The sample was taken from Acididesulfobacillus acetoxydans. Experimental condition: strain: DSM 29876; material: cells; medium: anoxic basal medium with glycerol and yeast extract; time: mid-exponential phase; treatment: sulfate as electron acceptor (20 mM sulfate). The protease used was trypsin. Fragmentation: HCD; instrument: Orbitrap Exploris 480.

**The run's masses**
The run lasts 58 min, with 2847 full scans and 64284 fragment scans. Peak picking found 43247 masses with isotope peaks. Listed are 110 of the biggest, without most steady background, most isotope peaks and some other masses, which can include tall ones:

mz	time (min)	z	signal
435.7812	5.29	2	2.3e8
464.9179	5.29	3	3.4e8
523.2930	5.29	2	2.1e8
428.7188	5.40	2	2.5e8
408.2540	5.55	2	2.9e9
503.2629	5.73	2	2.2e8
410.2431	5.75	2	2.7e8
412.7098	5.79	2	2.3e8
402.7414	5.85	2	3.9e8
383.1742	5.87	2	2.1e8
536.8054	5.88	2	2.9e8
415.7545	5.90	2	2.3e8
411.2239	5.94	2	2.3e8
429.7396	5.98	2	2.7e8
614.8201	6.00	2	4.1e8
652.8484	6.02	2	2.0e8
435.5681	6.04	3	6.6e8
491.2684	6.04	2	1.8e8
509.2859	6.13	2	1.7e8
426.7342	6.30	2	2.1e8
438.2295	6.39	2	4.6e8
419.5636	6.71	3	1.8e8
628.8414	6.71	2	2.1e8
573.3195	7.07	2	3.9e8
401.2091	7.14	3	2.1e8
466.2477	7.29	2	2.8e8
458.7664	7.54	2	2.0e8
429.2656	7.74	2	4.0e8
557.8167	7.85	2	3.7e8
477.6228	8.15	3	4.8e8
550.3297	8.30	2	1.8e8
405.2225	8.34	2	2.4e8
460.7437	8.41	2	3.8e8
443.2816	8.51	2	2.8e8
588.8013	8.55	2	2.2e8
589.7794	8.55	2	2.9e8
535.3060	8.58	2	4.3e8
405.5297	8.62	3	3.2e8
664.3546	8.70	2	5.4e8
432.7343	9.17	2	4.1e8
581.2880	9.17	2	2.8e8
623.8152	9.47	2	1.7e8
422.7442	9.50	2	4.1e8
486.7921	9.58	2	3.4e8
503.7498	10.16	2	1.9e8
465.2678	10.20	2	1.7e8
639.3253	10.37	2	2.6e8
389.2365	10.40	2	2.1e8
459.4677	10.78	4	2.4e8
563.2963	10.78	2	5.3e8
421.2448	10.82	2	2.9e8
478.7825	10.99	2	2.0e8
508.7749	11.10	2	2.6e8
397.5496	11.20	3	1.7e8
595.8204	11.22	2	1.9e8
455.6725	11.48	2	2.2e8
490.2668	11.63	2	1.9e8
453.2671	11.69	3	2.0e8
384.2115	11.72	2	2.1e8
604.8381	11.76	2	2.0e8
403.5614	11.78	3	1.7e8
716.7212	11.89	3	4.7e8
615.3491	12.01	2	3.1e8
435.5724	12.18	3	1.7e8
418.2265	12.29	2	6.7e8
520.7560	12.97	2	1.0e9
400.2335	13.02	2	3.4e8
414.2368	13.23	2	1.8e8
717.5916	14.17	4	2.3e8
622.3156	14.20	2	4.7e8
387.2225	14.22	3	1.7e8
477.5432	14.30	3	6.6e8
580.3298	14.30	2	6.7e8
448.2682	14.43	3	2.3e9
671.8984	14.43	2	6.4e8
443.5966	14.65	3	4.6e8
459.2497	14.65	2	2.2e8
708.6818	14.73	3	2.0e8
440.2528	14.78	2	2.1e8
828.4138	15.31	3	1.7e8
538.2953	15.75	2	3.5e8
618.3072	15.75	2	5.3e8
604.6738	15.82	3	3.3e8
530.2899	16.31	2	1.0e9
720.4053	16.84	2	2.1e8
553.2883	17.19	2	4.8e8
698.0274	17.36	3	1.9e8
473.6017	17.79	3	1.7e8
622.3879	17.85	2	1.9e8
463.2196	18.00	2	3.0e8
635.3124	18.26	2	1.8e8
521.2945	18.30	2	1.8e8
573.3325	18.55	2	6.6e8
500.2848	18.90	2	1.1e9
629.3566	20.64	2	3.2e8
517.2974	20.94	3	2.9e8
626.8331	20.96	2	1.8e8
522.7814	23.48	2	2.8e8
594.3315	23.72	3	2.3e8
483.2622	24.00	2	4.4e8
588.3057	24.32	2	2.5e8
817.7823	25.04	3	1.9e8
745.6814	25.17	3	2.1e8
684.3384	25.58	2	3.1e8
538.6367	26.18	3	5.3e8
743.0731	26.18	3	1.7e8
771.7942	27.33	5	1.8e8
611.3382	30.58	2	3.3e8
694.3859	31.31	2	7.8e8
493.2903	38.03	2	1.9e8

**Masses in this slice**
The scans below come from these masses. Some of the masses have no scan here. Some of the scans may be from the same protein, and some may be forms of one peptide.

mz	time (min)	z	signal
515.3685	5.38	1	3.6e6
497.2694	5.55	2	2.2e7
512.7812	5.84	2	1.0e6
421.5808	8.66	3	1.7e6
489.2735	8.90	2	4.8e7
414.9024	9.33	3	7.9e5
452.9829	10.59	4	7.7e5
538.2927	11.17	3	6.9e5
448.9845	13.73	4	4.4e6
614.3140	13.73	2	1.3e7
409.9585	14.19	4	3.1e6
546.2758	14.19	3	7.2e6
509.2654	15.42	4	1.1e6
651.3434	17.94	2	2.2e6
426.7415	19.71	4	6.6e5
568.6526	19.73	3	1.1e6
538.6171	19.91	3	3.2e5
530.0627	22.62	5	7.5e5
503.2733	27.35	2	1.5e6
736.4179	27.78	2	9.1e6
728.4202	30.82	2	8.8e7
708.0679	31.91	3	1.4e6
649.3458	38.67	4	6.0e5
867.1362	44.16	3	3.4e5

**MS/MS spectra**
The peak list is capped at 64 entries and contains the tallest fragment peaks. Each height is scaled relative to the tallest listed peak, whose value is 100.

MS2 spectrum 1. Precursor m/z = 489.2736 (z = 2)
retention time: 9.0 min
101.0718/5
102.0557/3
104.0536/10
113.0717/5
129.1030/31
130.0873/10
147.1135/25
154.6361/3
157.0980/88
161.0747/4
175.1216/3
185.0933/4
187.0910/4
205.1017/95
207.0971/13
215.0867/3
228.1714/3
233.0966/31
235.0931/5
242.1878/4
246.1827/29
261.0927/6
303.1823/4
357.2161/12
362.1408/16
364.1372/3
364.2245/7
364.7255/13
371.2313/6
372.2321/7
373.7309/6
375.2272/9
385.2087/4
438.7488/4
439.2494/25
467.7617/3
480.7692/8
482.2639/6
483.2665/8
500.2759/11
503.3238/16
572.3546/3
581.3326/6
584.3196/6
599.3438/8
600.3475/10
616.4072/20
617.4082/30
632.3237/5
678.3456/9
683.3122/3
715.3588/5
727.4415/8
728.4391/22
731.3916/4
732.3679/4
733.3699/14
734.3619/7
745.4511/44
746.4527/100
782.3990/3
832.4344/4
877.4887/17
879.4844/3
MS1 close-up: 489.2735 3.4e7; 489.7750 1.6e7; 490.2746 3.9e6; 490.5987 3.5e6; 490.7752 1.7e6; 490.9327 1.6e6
Explained peaks:
147.1135,y1 +K
246.1827,y2 +V
375.2272,y3 +E
503.3238,y4 +K
616.4072,y5 +I
745.4511,y6 +E
438.7488,y7^2+ +M
233.0966,b2 +TM
362.1408,b3 +E
732.3679,b6 +IKE
129.1030,y1-H2O
130.0873,y1-NH3
228.1714,y2-H2O
357.2161,y3-H2O
727.4415,y6-H2O
364.2245,y6-H2O^2+
215.0867,b2-H2O
205.1017,a2
371.2313,int EIK
500.2759,int EIKE
102.0557,imm E
104.0536,imm M
Call: TMEIKEVK
Match confidence: high
Other possibilities: n/a
Source protein: Translation initiation factor IF-3 (infC, A0A8S0XAJ7)

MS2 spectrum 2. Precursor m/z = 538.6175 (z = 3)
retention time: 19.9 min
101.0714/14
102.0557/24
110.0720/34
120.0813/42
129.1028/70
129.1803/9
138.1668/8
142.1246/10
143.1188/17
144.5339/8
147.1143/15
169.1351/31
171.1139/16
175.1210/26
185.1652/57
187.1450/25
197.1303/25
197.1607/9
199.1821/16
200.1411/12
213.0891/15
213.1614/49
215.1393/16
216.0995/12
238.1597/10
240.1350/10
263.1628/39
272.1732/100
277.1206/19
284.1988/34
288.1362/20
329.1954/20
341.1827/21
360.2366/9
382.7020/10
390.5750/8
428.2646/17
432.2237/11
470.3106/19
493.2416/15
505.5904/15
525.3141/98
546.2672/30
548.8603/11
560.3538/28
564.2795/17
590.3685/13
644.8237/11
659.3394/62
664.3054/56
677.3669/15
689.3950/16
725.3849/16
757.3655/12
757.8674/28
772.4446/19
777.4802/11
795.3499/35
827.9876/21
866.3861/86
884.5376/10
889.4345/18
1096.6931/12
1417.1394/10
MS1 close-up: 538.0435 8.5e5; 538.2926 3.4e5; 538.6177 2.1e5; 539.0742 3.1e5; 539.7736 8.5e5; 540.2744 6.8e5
Explained peaks:
175.1210,y1 +R
272.1732,y2 +P
329.1954,y3 +G
428.2646,y4 +V
525.3141,y5 +P
263.1628,y5^2+
725.3849,y7 +AE
213.0891,b2 +DP
564.2795,b5 +IHT
677.3669,b6 +I
889.4345,b8 +PD
546.2672,b5-H2O
102.0557,imm E
110.0720,imm H
Call: DPIHTIPDAEPVGPR
Match confidence: high
Other possibilities: n/a
Source protein: Dipicolinic acid synthetase, subunit B (DEACI_0974, A0A8S0VY25)

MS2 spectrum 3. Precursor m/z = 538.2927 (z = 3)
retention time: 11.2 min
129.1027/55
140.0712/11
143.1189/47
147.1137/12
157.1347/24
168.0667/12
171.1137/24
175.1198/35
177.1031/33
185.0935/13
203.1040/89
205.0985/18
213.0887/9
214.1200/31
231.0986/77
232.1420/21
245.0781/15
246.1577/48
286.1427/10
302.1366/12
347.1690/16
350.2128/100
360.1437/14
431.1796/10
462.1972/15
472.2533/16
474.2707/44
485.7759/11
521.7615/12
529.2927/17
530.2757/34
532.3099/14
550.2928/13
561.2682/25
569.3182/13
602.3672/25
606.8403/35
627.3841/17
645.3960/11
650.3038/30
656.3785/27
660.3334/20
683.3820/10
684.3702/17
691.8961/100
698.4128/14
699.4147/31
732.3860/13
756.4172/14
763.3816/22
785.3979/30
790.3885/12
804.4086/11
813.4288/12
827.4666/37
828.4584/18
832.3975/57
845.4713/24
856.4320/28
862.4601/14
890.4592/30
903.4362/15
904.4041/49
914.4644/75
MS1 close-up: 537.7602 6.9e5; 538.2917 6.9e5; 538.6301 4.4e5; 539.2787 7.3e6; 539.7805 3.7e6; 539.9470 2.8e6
Explained peaks:
175.1198,y1 +R
232.1420,y2 +G
474.2707,y4 +LE
602.3672,y5 +K
699.4147,y6 +P
350.2128,y6^2+
485.7759,y8^2+ +RD
606.8403,y10^2+ +IE
656.3785,y11^2+ +V
691.8961,y12^2+ +A
756.4172,y13^2+ +E
231.0986,b2 +TE
302.1366,b3 +A
914.4644,b8
683.3820,y12-NH3^2+
213.0887,b2-H2O
203.1040,a2
Call: TEAVIERDPKLEGR
Match confidence: fairly high
Other possibilities: n/a
Source protein: Translation initiation factor IF-3 (infC, A0A8S0XAJ7)
Probable co-eluting peptide: AVDEVVDGDR, 2+, precursor 537.76. Ions: b2 171.1137, b3 286.1427, y3 347.1690, y4 462.1972, y5 561.2682, y6 660.3334, y8 904.4041

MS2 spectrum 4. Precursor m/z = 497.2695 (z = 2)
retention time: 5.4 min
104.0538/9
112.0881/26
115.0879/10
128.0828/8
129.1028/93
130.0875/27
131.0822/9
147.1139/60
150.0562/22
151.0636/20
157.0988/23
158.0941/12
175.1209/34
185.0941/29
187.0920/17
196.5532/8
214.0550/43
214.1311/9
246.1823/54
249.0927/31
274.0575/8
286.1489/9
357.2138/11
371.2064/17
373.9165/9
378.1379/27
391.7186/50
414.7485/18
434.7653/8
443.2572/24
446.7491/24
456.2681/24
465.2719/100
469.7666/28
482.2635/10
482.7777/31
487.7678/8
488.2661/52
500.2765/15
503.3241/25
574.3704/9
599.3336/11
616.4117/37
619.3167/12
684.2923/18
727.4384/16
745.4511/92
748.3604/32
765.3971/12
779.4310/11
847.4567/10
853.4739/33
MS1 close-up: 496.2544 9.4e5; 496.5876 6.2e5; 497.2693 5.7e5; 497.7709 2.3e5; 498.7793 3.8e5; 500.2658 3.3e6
Relative to scan 1, this peptide measures about 15.99 Da heavier. Recurring here: that scan's y1, y2, y4, y5 and y6. Moved by the same mass, divided by the ion's charge: that scan's b2 to 249.0927, b3 to 378.1379, b6 to 748.3604, y7^2+ to 446.7491.
Explained peaks:
147.1139,y1 +K
246.1823,y2 +V
503.3241,y4 +KE
616.4117,y5 +I
745.4511,y6 +E
446.7491,y7^2+ +M[+15.9949]
249.0927,b2 +TM[+15.9949]
378.1379,b3 +E
619.3167,b5 +IK
748.3604,b6 +E
129.1028,y1-H2O
130.0875,y1-NH3
357.2138,y3-H2O
727.4384,y6-H2O
414.7485,y7-CH4SO^2+
185.0941,b2-CH4SO
465.2719,precursor-CH4SO^2+
488.2661,precursor-H2O^2+
500.2765,int EIKE
104.0538,imm M
Call: TM[+15.9949]EIKEVK
Match confidence: high
Other possibilities: n/a
Source protein: Translation initiation factor IF-3 (infC, A0A8S0XAJ7)

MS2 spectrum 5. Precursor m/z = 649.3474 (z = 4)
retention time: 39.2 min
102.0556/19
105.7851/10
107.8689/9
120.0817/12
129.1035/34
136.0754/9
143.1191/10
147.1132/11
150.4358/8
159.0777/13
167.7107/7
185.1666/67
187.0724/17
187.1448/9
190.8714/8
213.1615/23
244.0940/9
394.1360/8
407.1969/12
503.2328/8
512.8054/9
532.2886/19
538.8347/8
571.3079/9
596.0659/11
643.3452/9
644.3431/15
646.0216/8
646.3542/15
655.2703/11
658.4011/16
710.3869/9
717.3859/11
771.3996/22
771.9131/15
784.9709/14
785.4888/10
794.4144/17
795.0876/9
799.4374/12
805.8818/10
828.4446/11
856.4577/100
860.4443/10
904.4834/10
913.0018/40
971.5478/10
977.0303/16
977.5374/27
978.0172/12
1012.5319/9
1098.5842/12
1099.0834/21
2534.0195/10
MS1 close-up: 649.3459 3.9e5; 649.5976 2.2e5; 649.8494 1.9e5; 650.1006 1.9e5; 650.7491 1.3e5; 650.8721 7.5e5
Explained peaks:
147.1132,y1 +K
407.1969,y3 +ME
771.3996,y13^2+
856.4577,y15^2+ +GI
571.3079,y15^3+
913.0018,y16^2+ +L
977.0303,y17^2+ +Q
1098.5842,y20^2+ +GGE
213.1615,b2 +LV
129.1035,y1-H2O
904.4834,y16-NH3^2+
185.1666,a2
244.0940,int GEG
102.0556,imm E
977.5374,y17^2+ iso1
1099.0834,y20^2+ iso1
Call: LVGEGGEQLGIMQVRDALHLAMEK
Match confidence: fairly high
Other possibilities: n/a
Source protein: Translation initiation factor IF-3 (infC, A0A8S0XAJ7)

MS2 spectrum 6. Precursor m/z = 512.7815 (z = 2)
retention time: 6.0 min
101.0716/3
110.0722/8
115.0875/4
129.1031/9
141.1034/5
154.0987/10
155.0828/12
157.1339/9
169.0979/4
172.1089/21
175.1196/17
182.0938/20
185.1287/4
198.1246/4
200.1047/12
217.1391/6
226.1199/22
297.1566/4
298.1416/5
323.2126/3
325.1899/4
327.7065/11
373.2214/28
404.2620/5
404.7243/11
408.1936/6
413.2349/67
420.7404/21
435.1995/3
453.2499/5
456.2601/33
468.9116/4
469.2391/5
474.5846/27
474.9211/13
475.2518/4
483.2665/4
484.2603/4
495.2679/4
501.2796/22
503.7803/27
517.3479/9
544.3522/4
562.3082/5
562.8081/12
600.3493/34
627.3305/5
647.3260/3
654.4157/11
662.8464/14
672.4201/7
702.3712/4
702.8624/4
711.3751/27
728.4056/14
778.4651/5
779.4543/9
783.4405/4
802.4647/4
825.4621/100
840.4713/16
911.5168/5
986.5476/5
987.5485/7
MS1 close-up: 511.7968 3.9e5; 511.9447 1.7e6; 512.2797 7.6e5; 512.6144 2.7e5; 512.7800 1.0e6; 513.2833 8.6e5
Explained peaks:
175.1196,y1 +R
373.2214,y3 +PT
501.2796,y4 +Q
600.3493,y5 +V
728.4056,y6 +Q
825.4621,y7 +P
413.2349,y7^2+
200.1047,b2 +QA
297.1566,b3 +P
483.2665,y4-H2O
711.3751,y6-NH3
404.7243,y7-NH3^2+
182.0938,b2-H2O
408.1936,b4-NH3
101.0716,a1
172.1089,a2
503.7803,precursor-H2O^2+
141.1034,int AP-CO
169.0979,int AP
198.1246,int PQ-CO
226.1199,int PQ
325.1899,int PQV
453.2499,int PQVQ
Call: QAPQVQPTR
Match confidence: high
Other possibilities: n/a
Source protein: Translation initiation factor IF-3 (infC, A0A8S0XAJ7)

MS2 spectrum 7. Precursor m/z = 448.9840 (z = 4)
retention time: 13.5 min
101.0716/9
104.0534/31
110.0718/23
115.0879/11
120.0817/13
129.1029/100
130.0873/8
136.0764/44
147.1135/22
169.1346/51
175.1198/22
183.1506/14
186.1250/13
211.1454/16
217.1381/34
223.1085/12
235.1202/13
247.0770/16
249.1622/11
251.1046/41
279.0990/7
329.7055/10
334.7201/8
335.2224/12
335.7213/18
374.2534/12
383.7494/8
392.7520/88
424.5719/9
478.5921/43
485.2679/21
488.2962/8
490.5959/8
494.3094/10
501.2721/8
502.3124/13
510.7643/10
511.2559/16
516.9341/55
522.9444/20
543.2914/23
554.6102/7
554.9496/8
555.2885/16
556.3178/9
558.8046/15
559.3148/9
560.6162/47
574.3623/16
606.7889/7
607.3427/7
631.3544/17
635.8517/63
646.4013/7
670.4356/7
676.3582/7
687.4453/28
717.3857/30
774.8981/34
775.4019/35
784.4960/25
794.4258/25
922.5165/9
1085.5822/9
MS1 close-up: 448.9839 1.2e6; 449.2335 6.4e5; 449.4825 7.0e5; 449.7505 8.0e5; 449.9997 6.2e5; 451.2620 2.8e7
Explained peaks:
175.1198,y1 +R
374.2534,y3 +AK
502.3124,y4 +Q
631.3544,y5 +E
794.4258,y6 +Y
922.5165,y7 +K
1085.5822,y8 +Y
543.2914,y8^2+
607.3427,y9^2+ +K
635.8517,y10^2+ +G
717.3857,y11^2+ +Y
478.5921,y11^3+
774.8981,y12^2+ +D
516.9341,y12^3+
560.6162,y13^3+ +M
217.1381,a2
101.0716,imm Q
104.0534,imm M
136.0764,imm Y
775.4019,y12^2+ iso1
Call: LMDYGKYKYEQAKR
Match confidence: high
Other possibilities: n/a
Source protein: Translation initiation factor IF-3 (infC, A0A8S0XAJ7)

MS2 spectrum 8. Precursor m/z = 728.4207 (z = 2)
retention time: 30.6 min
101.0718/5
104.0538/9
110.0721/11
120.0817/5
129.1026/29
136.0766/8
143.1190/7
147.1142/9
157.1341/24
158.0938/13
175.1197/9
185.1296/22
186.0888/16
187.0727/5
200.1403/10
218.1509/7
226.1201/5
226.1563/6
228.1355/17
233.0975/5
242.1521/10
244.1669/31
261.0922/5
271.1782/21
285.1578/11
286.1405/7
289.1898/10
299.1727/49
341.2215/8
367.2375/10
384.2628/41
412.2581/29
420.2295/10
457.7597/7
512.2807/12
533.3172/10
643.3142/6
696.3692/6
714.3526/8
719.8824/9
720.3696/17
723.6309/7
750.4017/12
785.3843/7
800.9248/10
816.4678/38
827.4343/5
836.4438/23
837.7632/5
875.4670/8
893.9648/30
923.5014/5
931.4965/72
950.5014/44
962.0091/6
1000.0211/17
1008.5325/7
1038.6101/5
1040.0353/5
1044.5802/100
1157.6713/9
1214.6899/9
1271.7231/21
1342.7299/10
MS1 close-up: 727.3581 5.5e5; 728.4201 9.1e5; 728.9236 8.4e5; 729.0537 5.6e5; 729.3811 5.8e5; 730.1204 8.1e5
Explained peaks:
147.1142,y1 +K
218.1509,y2 +A
289.1898,y3 +A
420.2295,y4 +M
533.3172,y5 +L
816.4678,y8 +SPV
931.4965,y9 +D
1044.5802,y10 +I
1157.6713,y11 +I
1214.6899,y12 +G
1271.7231,y13 +G
1342.7299,y14 +A
185.1296,b2 +LA
242.1521,b3 +G
299.1727,b4 +G
412.2581,b5 +I
129.1026,y1-H2O
200.1403,y2-H2O
271.1782,y3-H2O
157.1341,a2
384.2628,a5
186.0888,int AGG
228.1355,int GGI
341.2215,int GGII
104.0538,imm M
Call: LAGGIIDSPVLMAAK
Match confidence: high
Other possibilities: n/a
Source protein: Dipicolinic acid synthetase, subunit B (DEACI_0974, A0A8S0VY25)

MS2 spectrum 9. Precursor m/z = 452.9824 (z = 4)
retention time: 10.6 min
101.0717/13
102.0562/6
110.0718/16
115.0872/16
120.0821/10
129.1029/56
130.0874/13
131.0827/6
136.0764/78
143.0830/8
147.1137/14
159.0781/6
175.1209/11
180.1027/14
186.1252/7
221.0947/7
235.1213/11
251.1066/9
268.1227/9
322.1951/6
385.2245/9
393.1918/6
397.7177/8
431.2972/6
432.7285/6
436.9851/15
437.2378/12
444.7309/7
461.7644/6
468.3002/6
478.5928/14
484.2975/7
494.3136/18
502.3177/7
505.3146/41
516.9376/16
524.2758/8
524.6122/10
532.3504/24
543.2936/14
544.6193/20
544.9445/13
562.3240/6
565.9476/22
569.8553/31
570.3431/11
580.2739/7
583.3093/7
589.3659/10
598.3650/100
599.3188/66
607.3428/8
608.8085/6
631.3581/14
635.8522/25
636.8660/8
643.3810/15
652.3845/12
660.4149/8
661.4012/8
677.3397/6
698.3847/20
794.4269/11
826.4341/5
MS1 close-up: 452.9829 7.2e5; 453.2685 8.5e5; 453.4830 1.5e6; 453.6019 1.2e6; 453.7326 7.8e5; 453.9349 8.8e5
Compared with scan 7, the neutral mass is about 15.99 Da heavier. Shared peaks include that scan's y4, y5, y6, y8^2+, y9^2+, y10^2+, y11^3+ and y12^3+. Moved by the same mass, divided by the ion's charge: scan 7's y13^3+ to 565.9476.
Explained peaks:
175.1209,y1 +R
502.3177,y4 +QAK
631.3581,y5 +E
794.4269,y6 +Y
397.7177,y6^2+
461.7644,y7^2+ +K
543.2936,y8^2+ +Y
607.3428,y9^2+ +K
635.8522,y10^2+ +G
478.5928,y11^3+ +Y
516.9376,y12^3+ +D
565.9476,y13^3+ +M[+15.9949]
436.9851,precursor-CH4SO^4+
101.0717,imm Q
102.0562,imm E
136.0764,imm Y
437.2378,precursor-CH4SO^4+ iso1
Call: LM[+15.9949]DYGKYKYEQAKR
Match confidence: high
Other possibilities: n/a
Source protein: Translation initiation factor IF-3 (infC, A0A8S0XAJ7)
Probable co-eluting peptide: RIDVDVQTGKVK, 3+, precursor 453.27. Ions: y1 147.1137, b3 385.2245, y5 532.3504, b5 599.3188, y6 660.4149

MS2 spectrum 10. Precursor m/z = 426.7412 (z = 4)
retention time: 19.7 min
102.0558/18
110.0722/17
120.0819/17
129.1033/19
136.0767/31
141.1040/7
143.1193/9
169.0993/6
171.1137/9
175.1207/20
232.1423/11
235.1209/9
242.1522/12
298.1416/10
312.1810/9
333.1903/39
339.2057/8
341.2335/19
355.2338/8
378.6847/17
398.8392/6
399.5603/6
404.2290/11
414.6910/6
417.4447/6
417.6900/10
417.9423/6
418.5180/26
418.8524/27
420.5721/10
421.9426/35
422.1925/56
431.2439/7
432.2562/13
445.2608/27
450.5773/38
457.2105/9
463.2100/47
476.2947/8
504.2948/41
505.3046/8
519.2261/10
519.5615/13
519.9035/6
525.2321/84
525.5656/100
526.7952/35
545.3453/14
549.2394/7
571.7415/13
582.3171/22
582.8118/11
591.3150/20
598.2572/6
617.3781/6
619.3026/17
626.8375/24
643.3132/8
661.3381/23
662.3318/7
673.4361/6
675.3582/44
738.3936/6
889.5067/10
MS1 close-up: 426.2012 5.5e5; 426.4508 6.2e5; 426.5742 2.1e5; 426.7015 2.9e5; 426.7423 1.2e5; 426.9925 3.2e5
Explained peaks:
175.1207,y1 +R
432.2562,y3 +KE
545.3453,y4 +L
673.4361,y5 +K
889.5067,y7 +SE
445.2608,y7^2+
526.7952,y8^2+ +Y
591.3150,y9^2+ +E
626.8375,y10^2+ +A
675.3582,y11^2+ +P
450.5773,y11^3+
242.1522,b3 +AGI
355.2338,b4 +L
582.3171,y9-H2O^2+
582.8118,y9-NH3^2+
505.3046,b6-H2O
298.1416,int PAE
102.0558,imm E
136.0767,imm Y
Call: AGILPAEYSEKLKER
Match confidence: high
Other possibilities: n/a
Source protein: UPF0701 protein YloC (DEACI_0135, A0A8S0Y4B4)

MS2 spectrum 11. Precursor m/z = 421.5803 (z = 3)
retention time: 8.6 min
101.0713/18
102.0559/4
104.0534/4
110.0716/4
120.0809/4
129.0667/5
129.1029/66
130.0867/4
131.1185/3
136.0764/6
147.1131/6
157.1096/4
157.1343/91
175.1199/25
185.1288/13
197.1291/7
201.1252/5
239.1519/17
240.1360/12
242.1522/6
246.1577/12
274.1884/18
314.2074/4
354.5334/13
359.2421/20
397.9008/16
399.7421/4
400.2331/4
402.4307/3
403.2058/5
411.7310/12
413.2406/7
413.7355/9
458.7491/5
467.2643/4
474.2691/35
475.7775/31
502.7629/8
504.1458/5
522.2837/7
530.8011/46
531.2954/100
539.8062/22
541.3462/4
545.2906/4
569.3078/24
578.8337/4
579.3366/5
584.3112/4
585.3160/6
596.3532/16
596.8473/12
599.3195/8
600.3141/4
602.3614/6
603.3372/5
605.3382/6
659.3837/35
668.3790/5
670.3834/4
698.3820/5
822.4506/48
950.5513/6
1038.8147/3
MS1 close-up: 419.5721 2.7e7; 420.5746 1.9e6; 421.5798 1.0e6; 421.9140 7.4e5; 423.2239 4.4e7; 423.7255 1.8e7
Explained peaks:
175.1199,y1 +R
246.1577,y2 +A
359.2421,y3 +I
474.2691,y4 +D
602.3614,y5 +K
659.3837,y6 +G
822.4506,y7 +Y
411.7310,y7^2+
950.5513,y8 +K
475.7775,y8^2+
539.8062,y9^2+ +Q
596.3532,y10^2+ +L
397.9008,y10^3+
185.1288,b2 +AL
157.1096,y1-H2O
467.2643,y8-NH3^2+
530.8011,y9-H2O^2+
531.2954,y9-NH3^2+
157.1343,a2
242.1522,int LQ
101.0713,imm Q
136.0764,imm Y
Call: ALQKYGKDIAR
Match confidence: high
Other possibilities: n/a
Source protein: Glutathione-binding protein GsiB (DEACI_1382, A0A8S0WN53)

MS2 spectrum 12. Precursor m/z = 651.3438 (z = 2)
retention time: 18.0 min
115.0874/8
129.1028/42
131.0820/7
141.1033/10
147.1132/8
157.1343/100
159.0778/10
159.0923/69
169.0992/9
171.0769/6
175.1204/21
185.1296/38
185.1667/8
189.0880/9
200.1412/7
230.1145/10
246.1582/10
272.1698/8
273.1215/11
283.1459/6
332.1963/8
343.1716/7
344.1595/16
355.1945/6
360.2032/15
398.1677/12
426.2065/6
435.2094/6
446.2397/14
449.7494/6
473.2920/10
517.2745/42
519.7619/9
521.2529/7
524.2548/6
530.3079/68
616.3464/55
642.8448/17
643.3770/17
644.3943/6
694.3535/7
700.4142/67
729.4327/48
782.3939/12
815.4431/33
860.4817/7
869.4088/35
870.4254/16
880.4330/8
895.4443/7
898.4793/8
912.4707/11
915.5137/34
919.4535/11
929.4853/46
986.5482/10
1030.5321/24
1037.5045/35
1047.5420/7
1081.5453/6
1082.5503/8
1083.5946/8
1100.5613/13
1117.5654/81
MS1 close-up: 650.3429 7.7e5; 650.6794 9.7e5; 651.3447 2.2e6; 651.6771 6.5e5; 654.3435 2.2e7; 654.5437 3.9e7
Explained peaks:
175.1204,y1 +R
246.1582,y2 +A
360.2032,y3 +N
530.3079,y5 +GL
700.4142,y7 +GL
815.4431,y8 +D
929.4853,y9 +N
1030.5321,y10 +T
1117.5654,y11 +S
185.1296,b2 +AI
343.1716,y3-NH3
157.1343,a2
171.0769,int ST-H2O
189.0880,int ST
Call: AISTNDGLGLNAR
Match confidence: high
Other possibilities: n/a
Source protein: Dipicolinic acid synthetase, subunit B (DEACI_0974, A0A8S0VY25)

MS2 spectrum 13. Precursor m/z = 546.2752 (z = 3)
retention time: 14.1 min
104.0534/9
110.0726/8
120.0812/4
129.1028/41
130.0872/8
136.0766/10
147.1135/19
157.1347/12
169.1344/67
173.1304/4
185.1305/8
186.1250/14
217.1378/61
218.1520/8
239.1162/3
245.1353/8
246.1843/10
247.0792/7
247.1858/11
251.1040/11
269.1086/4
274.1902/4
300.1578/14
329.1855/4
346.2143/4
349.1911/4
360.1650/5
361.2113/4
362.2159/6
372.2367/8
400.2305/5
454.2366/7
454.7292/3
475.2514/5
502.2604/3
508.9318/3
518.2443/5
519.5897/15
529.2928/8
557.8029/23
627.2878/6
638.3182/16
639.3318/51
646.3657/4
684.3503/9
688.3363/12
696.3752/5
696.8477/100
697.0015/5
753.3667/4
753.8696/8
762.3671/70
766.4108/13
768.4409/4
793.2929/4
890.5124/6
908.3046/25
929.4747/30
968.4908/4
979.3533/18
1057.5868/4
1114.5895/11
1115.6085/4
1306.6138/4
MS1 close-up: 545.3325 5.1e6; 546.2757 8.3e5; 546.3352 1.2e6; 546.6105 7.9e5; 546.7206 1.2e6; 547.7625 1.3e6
Compared with scan 7, this peptide measures about 156.10 Da lighter. Shifted by that mass: that scan's y3 to 218.1520 (y2 here), y4 to 346.2143 (y3 here), y5 to 475.2514 (y4 here), y6 to 638.3182 (y5 here), y7 to 766.4108 (y6 here).
Explained peaks:
147.1135,y1 +K
218.1520,y2 +A
346.2143,y3 +Q
475.2514,y4 +E
638.3182,y5 +Y
766.4108,y6 +K
929.4747,y7 +Y
1057.5868,y8 +K
529.2928,y8^2+
1114.5895,y9 +G
557.8029,y9^2+
639.3318,y10^2+ +Y
696.8477,y11^2+ +D
762.3671,y12^2+ +M
245.1353,b2 +LM
360.1650,b3 +D
129.1028,y1-H2O
130.0872,y1-NH3
329.1855,y3-NH3
688.3363,y11-NH3^2+
753.3667,y12-H2O^2+
753.8696,y12-NH3^2+
217.1378,a2
186.1250,int GK
349.1911,int YGK
104.0534,imm M
136.0766,imm Y
Call: LMDYGKYKYEQAK
Match confidence: high
Other possibilities: n/a
Source protein: Translation initiation factor IF-3 (infC, A0A8S0XAJ7)

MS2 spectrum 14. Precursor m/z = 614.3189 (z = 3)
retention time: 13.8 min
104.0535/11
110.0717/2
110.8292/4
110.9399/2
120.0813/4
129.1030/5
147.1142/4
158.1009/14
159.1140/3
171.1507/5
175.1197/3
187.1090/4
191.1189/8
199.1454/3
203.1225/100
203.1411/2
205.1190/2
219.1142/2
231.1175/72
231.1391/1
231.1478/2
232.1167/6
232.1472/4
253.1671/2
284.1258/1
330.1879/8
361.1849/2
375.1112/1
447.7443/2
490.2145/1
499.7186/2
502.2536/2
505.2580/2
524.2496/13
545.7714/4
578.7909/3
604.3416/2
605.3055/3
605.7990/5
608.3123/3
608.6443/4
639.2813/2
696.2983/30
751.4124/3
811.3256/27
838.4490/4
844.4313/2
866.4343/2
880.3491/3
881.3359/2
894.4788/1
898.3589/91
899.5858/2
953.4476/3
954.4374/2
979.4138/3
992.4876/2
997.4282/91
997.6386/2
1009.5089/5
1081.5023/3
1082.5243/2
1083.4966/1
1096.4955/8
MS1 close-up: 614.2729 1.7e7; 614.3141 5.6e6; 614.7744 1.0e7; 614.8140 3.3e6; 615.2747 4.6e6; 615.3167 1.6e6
Explained peaks:
175.1197,y1 +R
604.3416,y5
751.4124,y6 +F
866.4343,y7 +D
502.2536,y8^2+ +H
838.4490,b7
545.7714,b9^2+ +HD
253.1671,b2-NH3
608.3123,precursor-H2O^3+
608.6443,precursor-NH3^3+
110.0717,imm H
120.0813,imm F
Call: LRPNIEDHDFETKAR
Match confidence: fairly high
Other possibilities: n/a
Source protein: Translation initiation factor IF-3 (infC, A0A8S0XAJ7)
Probable co-eluting peptide: MVVSDGDYEGR, 2+, precursor 614.27. Ions: b2 231.1175, b3 330.1879, y3 361.1849, y4 524.2496, y6 696.2983, y7 811.3256, y8 898.3589, y9 997.4282, y10 1096.4955

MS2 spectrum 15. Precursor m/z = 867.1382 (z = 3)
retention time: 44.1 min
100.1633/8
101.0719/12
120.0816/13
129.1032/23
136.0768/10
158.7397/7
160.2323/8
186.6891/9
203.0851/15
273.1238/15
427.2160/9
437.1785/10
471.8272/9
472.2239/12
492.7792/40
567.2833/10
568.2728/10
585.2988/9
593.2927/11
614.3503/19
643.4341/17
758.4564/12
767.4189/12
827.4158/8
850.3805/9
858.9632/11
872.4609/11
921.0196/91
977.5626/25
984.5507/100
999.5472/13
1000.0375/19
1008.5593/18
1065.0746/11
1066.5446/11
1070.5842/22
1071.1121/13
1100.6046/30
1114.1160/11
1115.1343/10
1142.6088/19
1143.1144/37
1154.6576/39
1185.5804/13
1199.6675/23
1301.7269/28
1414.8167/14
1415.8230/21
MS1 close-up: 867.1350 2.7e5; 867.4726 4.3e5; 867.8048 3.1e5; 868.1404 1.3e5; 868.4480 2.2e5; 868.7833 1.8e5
Explained peaks:
643.4341,y6
758.4564,y7 +D
984.5507,y9 +PE
492.7792,y9^2+
1154.6576,y11 +GL
1301.7269,y12 +F
1414.8167,y13 +L
273.1238,b4
472.2239,b6 +QA
585.2988,b7 +I
827.4158,b9 +QN
1185.5804,b12 +MNI
999.5472,y18-NH3^2+
567.2833,b7-H2O
568.2728,b7-NH3
101.0719,a2
120.0816,imm F
1415.8230,y13 iso1
Call: GASGQAIQNMNILFGLPEDLGLKGR
Match confidence: fairly high
Other possibilities: n/a
Source protein: N-acetyl-gamma-glutamyl-phosphate reductase (argC, A0A8S0Y235)

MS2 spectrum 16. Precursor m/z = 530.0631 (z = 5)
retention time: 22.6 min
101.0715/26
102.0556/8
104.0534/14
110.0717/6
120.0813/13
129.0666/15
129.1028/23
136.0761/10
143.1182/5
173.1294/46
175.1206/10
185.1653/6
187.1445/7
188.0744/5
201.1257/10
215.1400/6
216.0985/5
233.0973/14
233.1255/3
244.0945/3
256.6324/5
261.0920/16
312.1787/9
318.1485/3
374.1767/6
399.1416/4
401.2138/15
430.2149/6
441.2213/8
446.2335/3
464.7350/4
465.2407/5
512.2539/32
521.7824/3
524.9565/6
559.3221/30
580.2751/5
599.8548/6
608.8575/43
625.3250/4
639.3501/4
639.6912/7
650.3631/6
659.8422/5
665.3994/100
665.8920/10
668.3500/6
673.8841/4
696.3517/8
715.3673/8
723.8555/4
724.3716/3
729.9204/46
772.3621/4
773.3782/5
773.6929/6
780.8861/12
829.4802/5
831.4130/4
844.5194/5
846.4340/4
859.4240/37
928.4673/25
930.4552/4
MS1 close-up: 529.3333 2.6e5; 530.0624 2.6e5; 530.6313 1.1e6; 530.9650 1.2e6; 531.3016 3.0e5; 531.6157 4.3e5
Explained peaks:
175.1206,y1 +R
312.1787,y2 +H
441.2213,y3 +E
512.2539,y4 +A
256.6324,y4^2+
668.3500,y6 +GV
831.4130,y7 +Y
928.4673,y8 +P
464.7350,y8^2+
723.8555,y12^2+
780.8861,y13^2+ +N
773.3782,y20^3+
129.0666,b2 +GA
216.0985,b3 +S
772.3621,y13-NH3^2+
101.0715,a2
318.1485,int PYG
102.0556,imm E
110.0717,imm H
120.0813,imm F
136.0761,imm Y
465.2407,y8^2+ iso1
Call: GASLGTHFSEVNENFKPYGVAEHR
Match confidence: high
Other possibilities: n/a
Source protein: N-acetyl-gamma-glutamyl-phosphate reductase (argC, A0A8S0Y235)

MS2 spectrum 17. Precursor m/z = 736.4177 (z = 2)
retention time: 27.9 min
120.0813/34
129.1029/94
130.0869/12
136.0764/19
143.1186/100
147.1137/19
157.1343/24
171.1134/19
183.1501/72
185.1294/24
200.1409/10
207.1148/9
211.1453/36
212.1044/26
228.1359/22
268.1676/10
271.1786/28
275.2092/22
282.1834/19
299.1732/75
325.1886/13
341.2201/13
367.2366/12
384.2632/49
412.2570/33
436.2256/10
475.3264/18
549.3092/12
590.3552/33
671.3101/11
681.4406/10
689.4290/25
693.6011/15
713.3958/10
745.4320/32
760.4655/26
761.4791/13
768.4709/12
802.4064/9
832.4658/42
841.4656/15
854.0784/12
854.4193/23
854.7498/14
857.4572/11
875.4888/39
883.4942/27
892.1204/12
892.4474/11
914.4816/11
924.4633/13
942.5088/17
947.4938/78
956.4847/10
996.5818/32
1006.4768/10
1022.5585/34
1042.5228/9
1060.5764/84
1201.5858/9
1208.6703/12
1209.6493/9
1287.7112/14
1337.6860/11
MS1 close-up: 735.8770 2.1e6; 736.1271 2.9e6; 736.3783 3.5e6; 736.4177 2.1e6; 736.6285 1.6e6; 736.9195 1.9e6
Relative to scan 8, the neutral mass is about 15.99 Da heavier. Recurring here: that scan's b2, b4, b5 and y1. Moved by the same mass: scan 8's y4 to 436.2256, y5 to 549.3092, y8 to 832.4658, y9 to 947.4938, y10 to 1060.5764.
Explained peaks:
147.1137,y1 +K
436.2256,y4 +M[+15.9949]AA
549.3092,y5 +L
745.4320,y7 +PV
832.4658,y8 +S
947.4938,y9 +D
1060.5764,y10 +I
1287.7112,y13 +GGI
185.1294,b2 +LA
299.1732,b4 +GG
412.2570,b5 +I
129.1029,y1-H2O
130.0869,y1-NH3
200.1409,y2-H2O
271.1786,y3-H2O
768.4709,y8-CH4SO
883.4942,y9-CH4SO
996.5818,y10-CH4SO
157.1343,a2
384.2632,a5
228.1359,int GGI
341.2201,int GGII
Call: LAGGIIDSPVLM[+15.9949]AAK
Match confidence: high
Other possibilities: n/a
Source protein: Dipicolinic acid synthetase, subunit B (DEACI_0974, A0A8S0VY25)
Probable co-eluting peptide: GLPLAYNKDMQEDKESVFDAVDTVKK, 4+, precursor 735.88. Ions: b2 171.1134, b3 268.1676, y2 275.2092, y4 475.3264, y5 590.3552, y7 760.4655, y8 875.4888, y9 1022.5585

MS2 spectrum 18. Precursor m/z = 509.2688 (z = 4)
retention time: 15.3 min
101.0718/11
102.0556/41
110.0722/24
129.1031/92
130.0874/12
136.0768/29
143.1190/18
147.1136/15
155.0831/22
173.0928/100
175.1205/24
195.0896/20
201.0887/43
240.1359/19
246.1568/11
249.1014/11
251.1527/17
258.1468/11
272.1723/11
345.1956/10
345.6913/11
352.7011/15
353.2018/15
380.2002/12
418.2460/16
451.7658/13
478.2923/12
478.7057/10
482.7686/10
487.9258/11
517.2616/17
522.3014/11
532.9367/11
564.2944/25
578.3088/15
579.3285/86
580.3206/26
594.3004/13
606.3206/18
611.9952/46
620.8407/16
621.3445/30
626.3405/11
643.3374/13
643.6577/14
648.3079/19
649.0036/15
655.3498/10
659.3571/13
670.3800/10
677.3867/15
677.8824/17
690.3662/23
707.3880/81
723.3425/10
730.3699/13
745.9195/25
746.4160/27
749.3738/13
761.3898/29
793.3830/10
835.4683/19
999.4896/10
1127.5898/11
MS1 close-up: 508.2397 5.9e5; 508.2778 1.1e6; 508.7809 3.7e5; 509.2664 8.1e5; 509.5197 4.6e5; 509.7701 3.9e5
Explained peaks:
175.1205,y1 +R
246.1568,y2 +A
522.3014,y4 +YI
579.3285,y5 +G
707.3880,y6 +Q
835.4683,y7 +K
418.2460,y7^2+
482.7686,y8^2+ +E
1127.5898,y9 +Y
564.2944,y9^2+
620.8407,y10^2+ +L
677.3867,y11^2+ +L
745.9195,y12^2+ +H
578.3088,y14^3+ +NQ
611.9952,y15^3+ +T
201.0887,b2 +AE
690.3662,y6-NH3
173.0928,a2
240.1359,int EK-H2O
251.1527,int HL
258.1468,int EK
101.0718,imm Q
102.0556,imm E
110.0722,imm H
136.0768,imm Y
677.8824,y11^2+ iso1
746.4160,y12^2+ iso1
Call: AETNQHLLYEKQGYIAR
Match confidence: high
Other possibilities: n/a
Source protein: 3-hydroxypropionyl-coenzyme A dehydratase (DEACI_1884, A0A8S0WY10)

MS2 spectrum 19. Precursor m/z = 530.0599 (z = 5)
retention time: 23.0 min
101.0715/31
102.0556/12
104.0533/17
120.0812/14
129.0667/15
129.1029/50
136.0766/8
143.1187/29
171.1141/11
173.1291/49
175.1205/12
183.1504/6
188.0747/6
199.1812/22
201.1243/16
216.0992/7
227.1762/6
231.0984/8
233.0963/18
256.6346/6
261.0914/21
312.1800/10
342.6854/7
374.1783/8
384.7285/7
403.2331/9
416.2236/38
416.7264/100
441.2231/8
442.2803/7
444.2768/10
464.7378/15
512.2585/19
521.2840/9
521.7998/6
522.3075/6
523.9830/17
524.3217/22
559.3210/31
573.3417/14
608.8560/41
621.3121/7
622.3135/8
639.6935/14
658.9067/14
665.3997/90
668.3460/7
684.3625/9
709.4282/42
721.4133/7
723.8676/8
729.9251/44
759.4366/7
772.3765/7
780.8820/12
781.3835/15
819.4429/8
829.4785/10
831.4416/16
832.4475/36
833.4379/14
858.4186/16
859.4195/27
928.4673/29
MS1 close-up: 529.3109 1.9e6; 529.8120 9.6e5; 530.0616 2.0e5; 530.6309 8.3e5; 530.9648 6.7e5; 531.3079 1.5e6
Same precursor as scan 16 and at about the same time. Shared peaks include scan 16's y3, y4, y4^2+, y6, y8, y8^2+, y12^2+ and y13^2+.
Explained peaks:
175.1205,y1 +R
312.1800,y2 +H
441.2231,y3 +E
512.2585,y4 +A
256.6346,y4^2+
668.3460,y6 +GV
928.4673,y8 +PY
464.7378,y8^2+
723.8676,y12^2+
780.8820,y13^2+ +N
129.0667,b2 +GA
216.0992,b3 +S
858.4186,b9
772.3765,y13-NH3^2+
101.0715,a2
102.0556,imm E
120.0812,imm F
136.0766,imm Y
781.3835,y13^2+ iso1
Call: GASLGTHFSEVNENFKPYGVAEHR
Match confidence: fairly high
Other possibilities: n/a
Source protein: N-acetyl-gamma-glutamyl-phosphate reductase (argC, A0A8S0Y235)

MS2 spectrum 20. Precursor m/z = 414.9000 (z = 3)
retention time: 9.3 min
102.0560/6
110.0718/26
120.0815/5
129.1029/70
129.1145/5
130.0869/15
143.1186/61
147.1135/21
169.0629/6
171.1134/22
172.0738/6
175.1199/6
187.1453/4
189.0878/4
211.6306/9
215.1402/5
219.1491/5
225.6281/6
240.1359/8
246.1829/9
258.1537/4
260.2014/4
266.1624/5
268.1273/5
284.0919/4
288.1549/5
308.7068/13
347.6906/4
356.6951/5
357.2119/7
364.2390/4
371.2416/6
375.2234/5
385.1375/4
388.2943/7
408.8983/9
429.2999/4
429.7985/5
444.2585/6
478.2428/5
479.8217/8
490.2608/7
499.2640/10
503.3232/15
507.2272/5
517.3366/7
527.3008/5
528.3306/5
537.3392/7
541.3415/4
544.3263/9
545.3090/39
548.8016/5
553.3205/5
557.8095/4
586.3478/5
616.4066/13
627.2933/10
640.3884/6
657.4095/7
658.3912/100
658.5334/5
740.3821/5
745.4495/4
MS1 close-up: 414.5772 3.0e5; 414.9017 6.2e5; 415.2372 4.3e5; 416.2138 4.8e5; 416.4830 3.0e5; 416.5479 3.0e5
Relative to scan 1, the neutral mass is about 265.15 Da heavier. The peaks in common include scan 1's y1, y2, y3, y4, y5 and y6. Shifted by that mass: scan 1's b3 to 627.2933 (b5 here).
Explained peaks:
147.1135,y1 +K
246.1829,y2 +V
375.2234,y3 +E
503.3232,y4 +K
616.4066,y5 +I
308.7068,y5^2+
745.4495,y6 +E
553.3205,y9^2+ +KTM
266.1624,b2 +HK
627.2933,b5 +TME
740.3821,b6 +I
499.2640,b8^2+ +KE
548.8016,b9^2+ +V
129.1029,y1-H2O
130.0869,y1-NH3
357.2119,y3-H2O
490.2608,b8-H2O^2+
408.8983,precursor-H2O^3+
102.0560,imm E
110.0718,imm H
Call: HKTMEIKEVK
Match confidence: fairly high
Other possibilities: n/a
Source protein: Translation initiation factor IF-3 (infC, A0A8S0XAJ7)

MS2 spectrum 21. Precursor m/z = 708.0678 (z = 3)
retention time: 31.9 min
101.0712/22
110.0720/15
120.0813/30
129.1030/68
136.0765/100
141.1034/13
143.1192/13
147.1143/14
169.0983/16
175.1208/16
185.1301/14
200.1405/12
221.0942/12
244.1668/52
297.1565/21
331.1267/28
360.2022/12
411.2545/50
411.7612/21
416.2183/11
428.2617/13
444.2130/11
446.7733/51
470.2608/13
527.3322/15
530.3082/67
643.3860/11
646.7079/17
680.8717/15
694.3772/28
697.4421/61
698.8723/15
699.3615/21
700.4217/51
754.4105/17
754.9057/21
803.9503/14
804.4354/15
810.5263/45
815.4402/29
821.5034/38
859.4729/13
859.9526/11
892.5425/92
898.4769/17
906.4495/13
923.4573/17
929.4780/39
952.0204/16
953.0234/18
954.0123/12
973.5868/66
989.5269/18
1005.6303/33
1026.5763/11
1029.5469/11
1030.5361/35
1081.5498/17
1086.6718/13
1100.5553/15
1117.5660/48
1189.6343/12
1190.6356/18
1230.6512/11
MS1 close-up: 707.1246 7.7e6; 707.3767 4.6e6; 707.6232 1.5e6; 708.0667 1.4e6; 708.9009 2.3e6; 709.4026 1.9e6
Relative to scan 12, this peptide measures about 820.51 Da heavier. The peaks in common include that scan's y1, y3, y5, y7, y8, y9, y10 and y11. Shifted by that mass: that scan's b2 to 1005.6303 (b9 here).
Explained peaks:
175.1208,y1 +R
360.2022,y3 +NA
530.3082,y5 +GL
643.3860,y6 +L
700.4217,y7 +G
815.4402,y8 +D
929.4780,y9 +N
1030.5361,y10 +T
1117.5660,y11 +S
1230.6512,y12 +I
821.5034,b7
411.2545,b7^2+
892.5425,b8 +A
446.7733,b8^2+
1005.6303,b9 +I
1100.5553,y11-NH3
416.2183,int ISTN
101.0712,imm Q
Call: NQRPLVLAISTNDGLGLNAR
Match confidence: high
Other possibilities: n/a
Source protein: Dipicolinic acid synthetase, subunit B (DEACI_0974, A0A8S0VY25)
Probable co-eluting peptide: TGGDIYIGIVGPVR, 2+, precursor 708.90. Ions: b4 331.1267, y4 428.2617, b5 444.2130, y5 527.3322, y7 697.4421, y8 810.5263, y9 973.5868, y10 1086.6718

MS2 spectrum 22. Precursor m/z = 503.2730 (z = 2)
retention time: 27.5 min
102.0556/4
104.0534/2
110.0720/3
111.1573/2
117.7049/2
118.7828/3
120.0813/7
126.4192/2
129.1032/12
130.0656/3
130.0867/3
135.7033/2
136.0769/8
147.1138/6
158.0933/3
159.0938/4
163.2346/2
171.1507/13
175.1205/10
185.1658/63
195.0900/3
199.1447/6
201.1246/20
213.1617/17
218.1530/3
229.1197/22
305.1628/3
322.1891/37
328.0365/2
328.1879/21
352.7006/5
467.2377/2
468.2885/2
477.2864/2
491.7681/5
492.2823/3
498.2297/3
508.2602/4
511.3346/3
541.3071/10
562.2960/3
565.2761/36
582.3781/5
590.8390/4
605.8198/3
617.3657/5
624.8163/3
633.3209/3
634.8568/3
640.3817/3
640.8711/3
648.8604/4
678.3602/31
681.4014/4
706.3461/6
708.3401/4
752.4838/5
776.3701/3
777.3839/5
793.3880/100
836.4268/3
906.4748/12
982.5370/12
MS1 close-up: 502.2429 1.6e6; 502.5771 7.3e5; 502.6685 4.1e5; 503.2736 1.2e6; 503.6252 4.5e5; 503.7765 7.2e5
Explained peaks:
175.1205,y1 +R
322.1891,y2 +F
508.2602,y4 +AD
565.2761,y5 +G
678.3602,y6 +L
793.3880,y7 +D
906.4748,y8 +I
213.1617,b2 +VI
328.1879,b3 +D
158.0933,y1-NH3
305.1628,y2-NH3
776.3701,y7-NH3
185.1658,a2
120.0813,imm F
Call: VIDLGADFR
Match confidence: high
Other possibilities: n/a
Source protein: N-acetyl-gamma-glutamyl-phosphate reductase (argC, A0A8S0Y235)
Probable co-eluting peptide: VEVVVDDGIAHVKK, 3+, precursor 503.29. Ions: y1 147.1138, b2 229.1197, y4 511.3346, y5 582.3781, y7 752.4838, y9 982.5370

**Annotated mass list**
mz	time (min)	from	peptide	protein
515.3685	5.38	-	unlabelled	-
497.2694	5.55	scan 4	TM[+15.9949]EIKEVK	infC
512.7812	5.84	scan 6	QAPQVQPTR	infC
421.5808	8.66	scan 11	ALQKYGKDIAR	Glutathione-binding protein GsiB (A0A8S0WN53)
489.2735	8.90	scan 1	TMEIKEVK	infC
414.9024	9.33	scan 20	HKTMEIKEVK	infC
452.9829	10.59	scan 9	LM[+15.9949]DYGKYKYEQAKR	infC
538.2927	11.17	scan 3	TEAVIERDPKLEGR	infC
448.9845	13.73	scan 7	LMDYGKYKYEQAKR	infC
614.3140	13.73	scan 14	LRPNIEDHDFETKAR	infC
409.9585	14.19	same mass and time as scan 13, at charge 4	LMDYGKYKYEQAK	infC
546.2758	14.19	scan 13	LMDYGKYKYEQAK	infC
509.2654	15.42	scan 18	AETNQHLLYEKQGYIAR	3-hydroxypropionyl-coenzyme A dehydratase (A0A8S0WY10)
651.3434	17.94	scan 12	AISTNDGLGLNAR	Dipicolinic acid synthetase, subunit B (A0A8S0VY25)
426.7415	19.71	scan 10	AGILPAEYSEKLKER	UPF0701 protein YloC (A0A8S0Y4B4)
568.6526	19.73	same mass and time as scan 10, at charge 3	AGILPAEYSEKLKER	UPF0701 protein YloC (A0A8S0Y4B4)
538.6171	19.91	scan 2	DPIHTIPDAEPVGPR	Dipicolinic acid synthetase, subunit B (A0A8S0VY25)
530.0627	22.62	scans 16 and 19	GASLGTHFSEVNENFKPYGVAEHR	argC
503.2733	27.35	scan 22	VIDLGADFR	argC
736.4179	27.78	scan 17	LAGGIIDSPVLM[+15.9949]AAK	Dipicolinic acid synthetase, subunit B (A0A8S0VY25)
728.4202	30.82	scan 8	LAGGIIDSPVLMAAK	Dipicolinic acid synthetase, subunit B (A0A8S0VY25)
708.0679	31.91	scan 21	NQRPLVLAISTNDGLGLNAR	Dipicolinic acid synthetase, subunit B (A0A8S0VY25)
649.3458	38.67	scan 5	LVGEGGEQLGIMQVRDALHLAMEK	infC
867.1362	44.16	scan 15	GASGQAIQNMNILFGLPEDLGLKGR	argC

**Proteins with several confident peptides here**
- Scans 1, 3, 4, 5, 6, 7, 9, 13, 14 and 20: 8 peptides of Translation initiation factor IF-3 (infC, A0A8S0XAJ7). These scans cover residues 3-26, 44-57, 65-89, 131-144 and 177-185 of its 188 residues.
- Scans 2, 8, 12, 17 and 21: 4 peptides of Dipicolinic acid synthetase, subunit B (DEACI_0974, A0A8S0VY25). These scans cover residues 68-82, 101-115 and 120-139 of its 196 residues.
- Scans 15, 16, 19 and 22: 3 peptides of N-acetyl-gamma-glutamyl-phosphate reductase (argC, A0A8S0Y235). These scans cover residues 91-99, 183-206 and 314-338 of its 342 residues.